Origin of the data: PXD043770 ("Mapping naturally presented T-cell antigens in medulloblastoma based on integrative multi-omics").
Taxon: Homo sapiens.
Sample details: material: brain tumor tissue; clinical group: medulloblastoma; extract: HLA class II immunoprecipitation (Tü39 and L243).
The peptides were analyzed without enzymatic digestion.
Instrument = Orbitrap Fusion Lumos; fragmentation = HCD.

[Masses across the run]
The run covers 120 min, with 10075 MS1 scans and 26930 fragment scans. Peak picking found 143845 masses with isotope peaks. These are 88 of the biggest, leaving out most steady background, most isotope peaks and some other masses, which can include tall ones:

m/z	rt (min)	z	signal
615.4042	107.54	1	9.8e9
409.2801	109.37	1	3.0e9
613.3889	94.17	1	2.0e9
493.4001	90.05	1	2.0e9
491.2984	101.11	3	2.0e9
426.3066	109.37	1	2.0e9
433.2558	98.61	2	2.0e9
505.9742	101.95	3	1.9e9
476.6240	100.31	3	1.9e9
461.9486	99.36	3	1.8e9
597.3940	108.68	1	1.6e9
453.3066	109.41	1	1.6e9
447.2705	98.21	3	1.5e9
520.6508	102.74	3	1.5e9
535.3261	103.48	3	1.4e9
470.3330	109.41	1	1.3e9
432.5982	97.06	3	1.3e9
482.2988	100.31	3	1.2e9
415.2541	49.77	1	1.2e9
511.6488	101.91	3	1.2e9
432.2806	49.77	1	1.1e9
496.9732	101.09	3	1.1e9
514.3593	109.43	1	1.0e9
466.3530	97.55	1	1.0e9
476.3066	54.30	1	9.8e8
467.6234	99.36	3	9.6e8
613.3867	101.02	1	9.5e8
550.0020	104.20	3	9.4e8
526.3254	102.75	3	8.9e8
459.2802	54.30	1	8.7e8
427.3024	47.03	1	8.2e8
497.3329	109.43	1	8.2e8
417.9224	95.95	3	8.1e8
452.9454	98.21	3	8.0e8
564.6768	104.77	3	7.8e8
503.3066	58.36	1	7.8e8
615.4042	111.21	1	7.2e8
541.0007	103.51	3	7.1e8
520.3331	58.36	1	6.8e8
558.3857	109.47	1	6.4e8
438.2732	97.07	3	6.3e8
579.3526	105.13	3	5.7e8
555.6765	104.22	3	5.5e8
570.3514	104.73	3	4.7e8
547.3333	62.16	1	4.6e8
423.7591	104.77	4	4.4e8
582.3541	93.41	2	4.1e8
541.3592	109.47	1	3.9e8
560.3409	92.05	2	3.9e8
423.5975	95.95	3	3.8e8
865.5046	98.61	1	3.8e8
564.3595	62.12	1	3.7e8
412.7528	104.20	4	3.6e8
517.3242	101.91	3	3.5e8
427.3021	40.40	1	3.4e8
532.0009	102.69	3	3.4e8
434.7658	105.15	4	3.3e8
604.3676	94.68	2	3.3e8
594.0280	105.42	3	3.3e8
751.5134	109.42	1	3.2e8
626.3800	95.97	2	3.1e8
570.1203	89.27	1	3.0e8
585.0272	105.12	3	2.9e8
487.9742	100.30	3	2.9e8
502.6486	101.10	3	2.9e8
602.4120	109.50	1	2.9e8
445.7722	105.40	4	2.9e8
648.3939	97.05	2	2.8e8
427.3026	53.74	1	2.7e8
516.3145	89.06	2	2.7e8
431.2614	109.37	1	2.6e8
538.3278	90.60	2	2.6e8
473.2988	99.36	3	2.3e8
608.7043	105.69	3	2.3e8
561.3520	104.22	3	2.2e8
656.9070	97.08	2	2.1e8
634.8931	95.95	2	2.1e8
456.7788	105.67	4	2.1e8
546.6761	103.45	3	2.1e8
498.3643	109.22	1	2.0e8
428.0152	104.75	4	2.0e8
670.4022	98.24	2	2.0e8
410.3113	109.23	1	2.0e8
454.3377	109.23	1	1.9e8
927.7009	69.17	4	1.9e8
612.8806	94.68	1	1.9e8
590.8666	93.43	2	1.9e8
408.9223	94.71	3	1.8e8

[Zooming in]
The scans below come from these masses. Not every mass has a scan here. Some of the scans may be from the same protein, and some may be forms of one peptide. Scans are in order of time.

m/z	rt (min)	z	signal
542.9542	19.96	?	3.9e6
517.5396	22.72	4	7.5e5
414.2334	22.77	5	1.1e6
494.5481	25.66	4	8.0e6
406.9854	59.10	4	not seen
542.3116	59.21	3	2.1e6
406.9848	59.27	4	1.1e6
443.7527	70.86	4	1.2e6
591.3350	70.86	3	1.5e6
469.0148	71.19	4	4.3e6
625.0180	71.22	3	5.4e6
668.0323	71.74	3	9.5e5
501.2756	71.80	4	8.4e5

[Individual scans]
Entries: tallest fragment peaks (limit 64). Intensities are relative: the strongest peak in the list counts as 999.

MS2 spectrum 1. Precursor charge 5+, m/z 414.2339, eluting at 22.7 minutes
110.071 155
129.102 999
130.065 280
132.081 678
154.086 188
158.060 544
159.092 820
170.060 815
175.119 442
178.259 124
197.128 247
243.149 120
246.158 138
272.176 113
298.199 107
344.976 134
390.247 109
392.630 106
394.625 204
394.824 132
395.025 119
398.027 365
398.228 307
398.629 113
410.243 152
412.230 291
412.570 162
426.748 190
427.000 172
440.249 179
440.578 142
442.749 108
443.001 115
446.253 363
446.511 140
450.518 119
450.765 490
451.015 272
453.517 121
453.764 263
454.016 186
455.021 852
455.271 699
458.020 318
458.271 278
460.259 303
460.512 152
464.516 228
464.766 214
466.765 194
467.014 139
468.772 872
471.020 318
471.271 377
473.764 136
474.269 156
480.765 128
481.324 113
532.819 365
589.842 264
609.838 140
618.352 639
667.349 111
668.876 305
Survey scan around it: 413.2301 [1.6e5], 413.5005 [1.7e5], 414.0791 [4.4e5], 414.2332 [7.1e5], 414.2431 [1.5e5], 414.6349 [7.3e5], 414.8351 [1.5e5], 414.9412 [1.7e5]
Fragment annotation:
175.119: y1 +R
390.247: y3 +SK
667.349: y5 +YN
412.230: y6++ +R
468.772: y7++ +I
532.819: y8++ +K
589.842: y9++ +N
618.352: y10++ +G
412.570: y10+++
668.876: y11++ +T
446.253: y11+++
460.259: y7-NH3++
609.838: y10-NH3++
272.176: a2
159.092: W immonium
First choice: WIRM(ox)KTGNKIRYNSKR, secure, 99%

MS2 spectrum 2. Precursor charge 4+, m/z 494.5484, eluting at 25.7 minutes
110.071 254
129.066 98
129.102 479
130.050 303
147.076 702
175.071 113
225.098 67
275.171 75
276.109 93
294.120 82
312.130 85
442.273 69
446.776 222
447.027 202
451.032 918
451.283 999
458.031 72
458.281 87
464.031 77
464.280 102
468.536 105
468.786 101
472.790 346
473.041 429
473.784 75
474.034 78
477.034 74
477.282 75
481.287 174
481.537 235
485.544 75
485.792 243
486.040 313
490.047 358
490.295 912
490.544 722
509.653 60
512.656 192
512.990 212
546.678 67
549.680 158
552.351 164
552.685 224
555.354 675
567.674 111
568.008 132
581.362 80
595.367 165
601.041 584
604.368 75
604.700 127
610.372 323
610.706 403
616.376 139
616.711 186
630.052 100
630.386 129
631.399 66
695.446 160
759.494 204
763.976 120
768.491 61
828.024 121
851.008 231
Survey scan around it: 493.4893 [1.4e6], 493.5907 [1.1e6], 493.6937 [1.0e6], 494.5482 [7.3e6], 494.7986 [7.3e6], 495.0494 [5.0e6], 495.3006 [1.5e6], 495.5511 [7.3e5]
Fragment annotation:
147.076: y1 +Q
275.171: y2 +K
512.656: y12+++
555.354: y13+++ +K
601.041: y14+++ +H
451.032: y14++++
630.052: y15+++ +S
472.790: y15++++
175.071: b2 +SS
312.130: b3 +H
851.008: b14++
567.674: b14+++
610.372: b15+++ +K
129.066: y1-H2O
130.050: y1-NH3
294.120: b3-H2O
490.047: prec-H2O++++
490.295: prec-NH3++++
110.071: H immonium
451.283: y14++++ isotope
473.041: y15++++ isotope
490.544: prec-NH3++++ isotope
512.990: y12+++ isotope
568.008: b14+++ isotope
610.706: b15+++ isotope
630.386: y15+++ isotope
First choice: SSHKTFRIKRFLAKKQ, probable, 90%

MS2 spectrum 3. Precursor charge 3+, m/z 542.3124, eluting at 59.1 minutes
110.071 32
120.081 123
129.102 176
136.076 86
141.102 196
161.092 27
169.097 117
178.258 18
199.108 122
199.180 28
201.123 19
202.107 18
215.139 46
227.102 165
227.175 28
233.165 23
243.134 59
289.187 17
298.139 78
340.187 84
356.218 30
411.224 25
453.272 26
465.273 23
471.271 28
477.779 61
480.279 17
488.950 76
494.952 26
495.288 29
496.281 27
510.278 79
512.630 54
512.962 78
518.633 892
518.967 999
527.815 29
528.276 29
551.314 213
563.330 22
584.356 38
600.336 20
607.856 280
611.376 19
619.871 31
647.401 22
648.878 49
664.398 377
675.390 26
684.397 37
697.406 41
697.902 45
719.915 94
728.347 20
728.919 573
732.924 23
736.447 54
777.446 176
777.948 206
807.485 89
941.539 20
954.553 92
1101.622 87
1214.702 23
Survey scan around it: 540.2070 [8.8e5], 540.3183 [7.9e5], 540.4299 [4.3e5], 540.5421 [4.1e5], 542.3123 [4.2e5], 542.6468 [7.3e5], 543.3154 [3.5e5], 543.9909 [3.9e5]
Fragment annotation:
161.092: y2 +AA
289.187: y3 +K
736.447: y6 +KRY
807.485: y7 +A
954.553: y8 +F
477.779: y8++
1101.622: y9 +F
551.314: y9++
1214.702: y10 +L
607.856: y10++
664.398: y11++ +L
728.919: y12++ +E
777.446: y13++ +P
518.633: y13+++
169.097: b2 +AP
298.139: b3 +E
411.224: b4 +L
732.924: b12++
719.915: y12-H2O++
141.102: a2
199.108: PE-CO internal
199.180: LL-CO internal
215.139: EL-CO internal
227.102: PE internal
227.175: LL internal
243.134: EL internal
340.187: PEL internal
356.218: ELL internal
453.272: PELL internal
600.336: PELLF internal
120.081: F immonium
136.076: Y immonium
518.967: y13+++ isotope
777.948: y13++ isotope
First choice: APELLFFAKRYKAA, secure, 99%

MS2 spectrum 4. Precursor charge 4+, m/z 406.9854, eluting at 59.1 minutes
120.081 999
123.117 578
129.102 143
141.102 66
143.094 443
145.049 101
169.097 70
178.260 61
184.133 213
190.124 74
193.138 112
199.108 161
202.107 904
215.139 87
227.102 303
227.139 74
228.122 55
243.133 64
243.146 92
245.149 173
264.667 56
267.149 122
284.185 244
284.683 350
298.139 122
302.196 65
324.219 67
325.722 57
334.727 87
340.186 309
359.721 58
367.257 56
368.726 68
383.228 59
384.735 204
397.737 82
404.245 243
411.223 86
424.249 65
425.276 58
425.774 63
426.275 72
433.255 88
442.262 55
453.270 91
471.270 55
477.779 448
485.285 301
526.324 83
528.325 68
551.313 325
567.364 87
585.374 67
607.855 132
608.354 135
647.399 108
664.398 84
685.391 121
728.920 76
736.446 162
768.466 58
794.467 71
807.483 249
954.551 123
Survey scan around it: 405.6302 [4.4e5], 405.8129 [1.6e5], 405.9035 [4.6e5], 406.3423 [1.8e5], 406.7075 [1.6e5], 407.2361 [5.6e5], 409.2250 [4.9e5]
The same neutral mass as scan 3, in a different charge state and at about the same time. The peaks in common include scan 3's y6, y7, y8, y8++, y9++, y10++, y11++ and y12++.
Fragment annotation:
608.354: y5
736.446: y6 +K
368.726: y6++
807.483: y7 +A
404.245: y7++
954.551: y8 +F
477.779: y8++
551.313: y9++ +F
607.855: y10++ +L
664.398: y11++ +L
728.920: y12++ +E
169.097: b2 +AP
298.139: b3 +E
411.223: b4 +L
141.102: a2
383.228: a4
340.186: PEL internal
453.270: PELL internal
120.081: F immonium
First choice: APELLFFAKRYKAA, secure, 99%

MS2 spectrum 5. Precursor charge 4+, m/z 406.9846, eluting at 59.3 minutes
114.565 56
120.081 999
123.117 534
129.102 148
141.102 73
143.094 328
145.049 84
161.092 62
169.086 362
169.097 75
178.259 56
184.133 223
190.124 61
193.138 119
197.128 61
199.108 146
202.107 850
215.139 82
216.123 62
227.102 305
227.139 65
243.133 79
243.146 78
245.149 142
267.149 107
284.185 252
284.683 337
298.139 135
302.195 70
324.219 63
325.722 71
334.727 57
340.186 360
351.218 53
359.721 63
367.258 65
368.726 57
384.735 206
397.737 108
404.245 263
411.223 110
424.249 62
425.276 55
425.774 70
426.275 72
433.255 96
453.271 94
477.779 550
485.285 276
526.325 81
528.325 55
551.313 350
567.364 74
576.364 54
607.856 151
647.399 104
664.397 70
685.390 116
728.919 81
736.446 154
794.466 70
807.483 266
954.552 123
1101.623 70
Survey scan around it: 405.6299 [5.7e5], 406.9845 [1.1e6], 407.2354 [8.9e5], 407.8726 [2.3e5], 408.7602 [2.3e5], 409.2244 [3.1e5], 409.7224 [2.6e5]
The same precursor as scan 4 and at about the same time. The peaks in common include that scan's y7, y7++, y8, y8++, y9++, y10++, y11++ and y12++.
Fragment annotation:
161.092: y2 +AA
736.446: y6
368.726: y6++
807.483: y7 +A
404.245: y7++
954.552: y8 +F
477.779: y8++
1101.623: y9 +F
551.313: y9++
607.856: y10++ +L
664.397: y11++ +L
728.919: y12++ +E
169.097: b2 +AP
298.139: b3 +E
411.223: b4 +L
141.102: a2
340.186: PEL internal
453.271: PELL internal
576.364: KRYK internal
120.081: F immonium
First choice: APELLFFAKRYKAA, secure, 99%

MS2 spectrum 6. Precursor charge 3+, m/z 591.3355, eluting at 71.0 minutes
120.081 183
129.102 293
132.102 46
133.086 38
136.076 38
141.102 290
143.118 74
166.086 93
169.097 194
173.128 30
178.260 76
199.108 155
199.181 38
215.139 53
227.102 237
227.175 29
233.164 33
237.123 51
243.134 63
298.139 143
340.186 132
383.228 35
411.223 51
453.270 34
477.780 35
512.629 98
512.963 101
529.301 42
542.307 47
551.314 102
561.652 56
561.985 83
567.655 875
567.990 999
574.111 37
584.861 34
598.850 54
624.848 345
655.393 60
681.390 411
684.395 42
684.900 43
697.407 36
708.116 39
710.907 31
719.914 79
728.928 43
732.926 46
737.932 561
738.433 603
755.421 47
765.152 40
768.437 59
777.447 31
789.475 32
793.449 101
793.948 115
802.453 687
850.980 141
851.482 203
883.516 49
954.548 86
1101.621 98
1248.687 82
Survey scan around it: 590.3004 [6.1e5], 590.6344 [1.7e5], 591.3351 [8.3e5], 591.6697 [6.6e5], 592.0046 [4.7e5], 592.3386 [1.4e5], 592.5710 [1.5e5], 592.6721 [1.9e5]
Against scan 3, the neutral mass is about 147.07 Da heavier. Shared peaks include scan 3's b2, b3, b4 and b12++. Moved by the same mass, divided by the ion's charge: that scan's y6 to 883.516 (y7 here), y7 to 954.548 (y8 here), y8 to 1101.621 (y9 here), y8++ to 551.314 (y9++ here), y9 to 1248.687 (y10 here).
Fragment annotation:
166.086: y1 +F
237.123: y2 +A
755.421: y6
883.516: y7 +K
954.548: y8 +A
477.780: y8++
1101.621: y9 +F
551.314: y9++
1248.687: y10 +F
624.848: y10++
681.390: y11++ +L
737.932: y12++ +L
802.453: y13++ +E
850.980: y14++ +P
567.655: y14+++
169.097: b2 +AP
298.139: b3 +E
411.223: b4 +L
732.926: b12++
768.437: b13++ +A
793.449: y13-H2O++
141.102: a2
383.228: a4
199.108: PE-CO internal
199.181: LL-CO internal
215.139: EL-CO internal
227.102: PE internal
227.175: LL internal
243.134: EL internal
340.186: PEL internal
453.270: PELL internal
120.081: F immonium
136.076: Y immonium
567.990: y14+++ isotope
738.433: y12++ isotope
793.948: y13-H2O++ isotope
851.482: y14++ isotope
First choice: APELLFFAKRYKAAF, secure, 99%

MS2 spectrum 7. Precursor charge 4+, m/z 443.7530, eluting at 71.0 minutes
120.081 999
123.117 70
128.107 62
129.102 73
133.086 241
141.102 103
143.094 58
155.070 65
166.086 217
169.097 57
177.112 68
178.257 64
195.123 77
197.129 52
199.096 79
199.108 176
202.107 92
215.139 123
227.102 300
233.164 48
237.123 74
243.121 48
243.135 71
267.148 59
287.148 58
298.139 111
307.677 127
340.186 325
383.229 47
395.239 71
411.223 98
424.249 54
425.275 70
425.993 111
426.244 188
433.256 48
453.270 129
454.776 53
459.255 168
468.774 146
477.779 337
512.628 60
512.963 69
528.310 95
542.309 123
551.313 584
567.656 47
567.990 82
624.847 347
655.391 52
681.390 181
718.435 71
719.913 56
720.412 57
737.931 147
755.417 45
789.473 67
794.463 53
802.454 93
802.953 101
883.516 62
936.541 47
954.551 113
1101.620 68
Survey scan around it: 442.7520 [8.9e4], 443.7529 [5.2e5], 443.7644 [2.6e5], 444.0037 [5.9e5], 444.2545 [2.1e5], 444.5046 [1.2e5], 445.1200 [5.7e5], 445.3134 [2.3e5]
The same neutral mass as scan 6, in a different charge state and at about the same time. Recurring here: scan 6's y8++, y9, y9++, y10++, y11++, y12++, y13++ and y14+++.
Fragment annotation:
166.086: y1 +F
237.123: y2 +A
755.417: y6
883.516: y7 +K
954.551: y8 +A
477.779: y8++
1101.620: y9 +F
551.313: y9++
624.847: y10++ +F
681.390: y11++ +L
737.931: y12++ +L
802.454: y13++ +E
567.656: y14+++ +P
425.993: y14++++
169.097: b2 +AP
298.139: b3 +E
411.223: b4 +L
512.628: b13+++
141.102: a2
383.229: a4
199.108: PE-CO internal
215.139: EL-CO internal
227.102: PE internal
243.135: EL internal
340.186: PEL internal
453.270: PELL internal
120.081: F immonium
426.244: y14++++ isotope
512.963: b13+++ isotope
567.990: y14+++ isotope
802.953: y13++ isotope
First choice: APELLFFAKRYKAAF, secure, 99%

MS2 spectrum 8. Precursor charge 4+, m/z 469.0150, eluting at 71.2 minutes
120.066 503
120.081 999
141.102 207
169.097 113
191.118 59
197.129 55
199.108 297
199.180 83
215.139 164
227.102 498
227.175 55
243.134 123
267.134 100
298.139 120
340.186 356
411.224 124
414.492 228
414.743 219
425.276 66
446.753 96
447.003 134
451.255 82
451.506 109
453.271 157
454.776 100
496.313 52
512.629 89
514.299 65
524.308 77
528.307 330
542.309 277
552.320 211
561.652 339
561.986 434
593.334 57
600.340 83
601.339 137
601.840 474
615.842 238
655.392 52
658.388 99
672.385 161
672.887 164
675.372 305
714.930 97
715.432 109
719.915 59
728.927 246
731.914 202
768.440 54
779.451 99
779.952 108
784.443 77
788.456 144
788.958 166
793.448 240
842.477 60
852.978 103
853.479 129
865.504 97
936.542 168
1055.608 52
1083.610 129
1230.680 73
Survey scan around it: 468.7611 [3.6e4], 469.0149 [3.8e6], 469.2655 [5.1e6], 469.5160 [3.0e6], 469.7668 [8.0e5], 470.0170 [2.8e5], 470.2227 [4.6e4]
Relative to scan 6, this peptide measures about 101.05 Da heavier. The peaks in common include scan 6's b2, b3, b4 and b13++. Moved by the same mass, divided by the ion's charge: scan 6's y1 to 267.134 (y2 here), y8 to 1055.608 (y9 here), y8++ to 528.307 (y9++ here), y9++ to 601.840 (y10++ here), y10++ to 675.372 (y11++ here).
Fragment annotation:
120.066: y1 +T
267.134: y2 +F
1055.608: y9
528.307: y9++
601.840: y10++ +F
675.372: y11++ +F
731.914: y12++ +L
788.456: y13++ +L
852.978: y14++ +E
601.339: y15+++ +P
451.255: y15++++
169.097: b2 +AP
298.139: b3 +E
411.224: b4 +L
524.308: b5 +L
768.440: b13++
512.629: b13+++
779.451: y13-H2O++
141.102: a2
496.313: a5
340.186: PEL internal
453.271: PELL internal
600.340: PELLF internal
120.081: F immonium
451.506: y15++++ isotope
779.952: y13-H2O++ isotope
788.958: y13++ isotope
853.479: y14++ isotope
First choice: APELLFFAKRYKAAFT, secure, 99%

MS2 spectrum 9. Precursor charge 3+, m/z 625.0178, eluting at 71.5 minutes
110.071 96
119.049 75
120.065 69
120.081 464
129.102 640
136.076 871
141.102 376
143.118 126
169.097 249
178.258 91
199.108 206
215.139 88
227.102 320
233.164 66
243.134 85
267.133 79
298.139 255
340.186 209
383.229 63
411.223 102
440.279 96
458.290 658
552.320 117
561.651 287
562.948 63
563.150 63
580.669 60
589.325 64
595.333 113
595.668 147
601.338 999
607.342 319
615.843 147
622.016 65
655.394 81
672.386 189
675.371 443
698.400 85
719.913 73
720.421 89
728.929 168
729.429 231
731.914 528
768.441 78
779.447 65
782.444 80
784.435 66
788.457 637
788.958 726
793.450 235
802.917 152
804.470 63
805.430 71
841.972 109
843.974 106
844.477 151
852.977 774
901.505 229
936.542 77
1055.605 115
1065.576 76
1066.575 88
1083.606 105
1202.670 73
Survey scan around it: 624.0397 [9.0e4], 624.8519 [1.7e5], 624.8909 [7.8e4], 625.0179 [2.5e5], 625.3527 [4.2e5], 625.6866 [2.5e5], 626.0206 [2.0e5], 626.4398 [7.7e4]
Same neutral mass as scan 8, at another charge and at about the same time. Shared peaks include that scan's y1, y2, y9, y11++, y12++, y13++, y14++ and y15+++.
Fragment annotation:
120.065: y1 +T
267.133: y2 +F
1055.605: y9
1202.670: y10 +F
675.371: y11++ +F
731.914: y12++ +L
788.457: y13++ +L
852.977: y14++ +E
901.505: y15++ +P
601.338: y15+++
169.097: b2 +AP
298.139: b3 +E
411.223: b4 +L
768.441: b13++
779.447: y13-H2O++
843.974: y14-H2O++
141.102: a2
383.229: a4
199.108: PE-CO internal
215.139: EL-CO internal
227.102: PE internal
243.134: EL internal
340.186: PEL internal
120.081: F immonium
136.076: Y immonium
788.958: y13++ isotope
844.477: y14-H2O++ isotope
First choice: APELLFFAKRYKAAFT, secure, 99%

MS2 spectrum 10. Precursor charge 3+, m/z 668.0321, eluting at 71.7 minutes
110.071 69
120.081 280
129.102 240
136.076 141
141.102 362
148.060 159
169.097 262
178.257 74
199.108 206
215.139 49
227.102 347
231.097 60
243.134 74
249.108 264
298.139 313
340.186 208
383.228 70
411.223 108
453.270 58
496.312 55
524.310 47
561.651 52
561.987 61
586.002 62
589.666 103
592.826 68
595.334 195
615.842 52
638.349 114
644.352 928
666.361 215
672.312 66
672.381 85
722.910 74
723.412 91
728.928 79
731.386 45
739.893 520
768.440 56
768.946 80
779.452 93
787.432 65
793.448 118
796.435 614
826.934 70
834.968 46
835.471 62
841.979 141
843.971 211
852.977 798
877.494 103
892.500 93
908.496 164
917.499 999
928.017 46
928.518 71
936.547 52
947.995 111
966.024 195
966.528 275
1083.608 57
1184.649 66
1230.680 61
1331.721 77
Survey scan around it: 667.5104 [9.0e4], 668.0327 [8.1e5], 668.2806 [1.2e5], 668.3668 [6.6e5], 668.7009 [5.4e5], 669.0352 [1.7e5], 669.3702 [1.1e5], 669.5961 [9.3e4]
Relative to scan 9, the neutral mass is about 129.04 Da heavier. Recurring here: that scan's b2, b3, b4 and b13++. Shifted by that mass, divided by the ion's charge: scan 9's y1 to 249.108 (y2 here), y9 to 1184.649 (y10 here), y10 to 1331.721 (y11 here), y11++ to 739.893 (y12++ here), y12++ to 796.435 (y13++ here).
Fragment annotation:
148.060: y1 +E
249.108: y2 +T
1184.649: y10
592.826: y10++
1331.721: y11 +F
666.361: y11++
739.893: y12++ +F
796.435: y13++ +L
852.977: y14++ +L
917.499: y15++ +E
966.024: y16++ +P
644.352: y16+++
169.097: b2 +AP
298.139: b3 +E
411.223: b4 +L
524.310: b5 +L
768.440: b13++
877.494: b15++ +AF
928.017: b16++ +T
231.097: y2-H2O
731.386: y12-NH3++
787.432: y13-H2O++
843.971: y14-H2O++
908.496: y15-H2O++
141.102: a2
383.228: a4
496.312: a5
199.108: PE-CO internal
215.139: EL-CO internal
227.102: PE internal
243.134: EL internal
340.186: PEL internal
453.270: PELL internal
120.081: F immonium
136.076: Y immonium
768.946: b13++ isotope
928.518: b16++ isotope
966.528: y16++ isotope
First choice: APELLFFAKRYKAAFTE, secure, 99%

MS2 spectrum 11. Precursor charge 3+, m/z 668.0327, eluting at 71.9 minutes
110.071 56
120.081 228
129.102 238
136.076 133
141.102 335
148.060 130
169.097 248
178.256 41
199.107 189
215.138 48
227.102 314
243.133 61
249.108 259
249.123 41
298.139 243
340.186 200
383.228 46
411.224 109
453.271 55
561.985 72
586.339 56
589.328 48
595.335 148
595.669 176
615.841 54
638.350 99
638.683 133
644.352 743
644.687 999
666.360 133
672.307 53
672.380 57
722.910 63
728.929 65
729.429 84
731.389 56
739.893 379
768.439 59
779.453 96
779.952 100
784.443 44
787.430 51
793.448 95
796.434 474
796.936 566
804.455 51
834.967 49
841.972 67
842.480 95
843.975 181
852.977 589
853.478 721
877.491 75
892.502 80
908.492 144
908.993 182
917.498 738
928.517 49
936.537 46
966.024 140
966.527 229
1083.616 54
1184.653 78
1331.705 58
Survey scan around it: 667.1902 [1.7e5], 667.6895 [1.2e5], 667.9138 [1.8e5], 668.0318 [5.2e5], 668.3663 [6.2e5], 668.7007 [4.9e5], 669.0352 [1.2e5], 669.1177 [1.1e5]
The same precursor as scan 10 and at about the same time. Shared peaks include that scan's y11, y11++, y12++, y13++, y14++, y15++, y16++ and y16+++.
Fragment annotation:
148.060: y1 +E
249.108: y2 +T
1331.705: y11
666.360: y11++
739.893: y12++ +F
796.434: y13++ +L
852.977: y14++ +L
917.498: y15++ +E
966.024: y16++ +P
644.352: y16+++
169.097: b2 +AP
298.139: b3 +E
411.224: b4 +L
768.439: b13++
877.491: b15++ +AF
787.430: y13-H2O++
843.975: y14-H2O++
908.492: y15-H2O++
908.993: y15-NH3++
141.102: a2
383.228: a4
199.107: PE-CO internal
215.138: EL-CO internal
227.102: PE internal
243.133: EL internal
249.123: FT internal
340.186: PEL internal
453.271: PELL internal
120.081: F immonium
136.076: Y immonium
644.687: y16+++ isotope
796.936: y13++ isotope
853.478: y14++ isotope
966.527: y16++ isotope
First choice: APELLFFAKRYKAAFTE, secure, 99%

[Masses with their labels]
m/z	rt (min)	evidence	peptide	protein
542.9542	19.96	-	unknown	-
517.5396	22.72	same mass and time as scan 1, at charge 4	WIRM(ox)KTGNKIRYNSKR	RPL39 (or a close relative)
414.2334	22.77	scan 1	WIRM(ox)KTGNKIRYNSKR	RPL39 (or a close relative)
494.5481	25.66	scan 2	SSHKTFRIKRFLAKKQ	RPL39
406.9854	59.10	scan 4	APELLFFAKRYKAA	ALB
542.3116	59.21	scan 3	APELLFFAKRYKAA	ALB
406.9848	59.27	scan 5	APELLFFAKRYKAA	ALB
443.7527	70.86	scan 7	APELLFFAKRYKAAF	ALB
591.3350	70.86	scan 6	APELLFFAKRYKAAF	ALB
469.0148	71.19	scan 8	APELLFFAKRYKAAFT	ALB
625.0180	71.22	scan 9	APELLFFAKRYKAAFT	ALB
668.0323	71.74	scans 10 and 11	APELLFFAKRYKAAFTE	ALB
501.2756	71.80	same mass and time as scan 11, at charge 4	APELLFFAKRYKAAFTE	ALB

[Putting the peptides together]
- Scans 1 and 2: 2 peptides of Large ribosomal subunit protein eL39 (RPL39, P62891). These scans cover residues 2-17 and 26-41 of its 51 residues. 1 of the peptides could also come from a close relative.
- Scans 3, 4, 5, 6, 7, 8, 9, 10 and 11: 4 peptides of Albumin (ALB, P02768). These scans cover residues 175-191 of its 609 residues.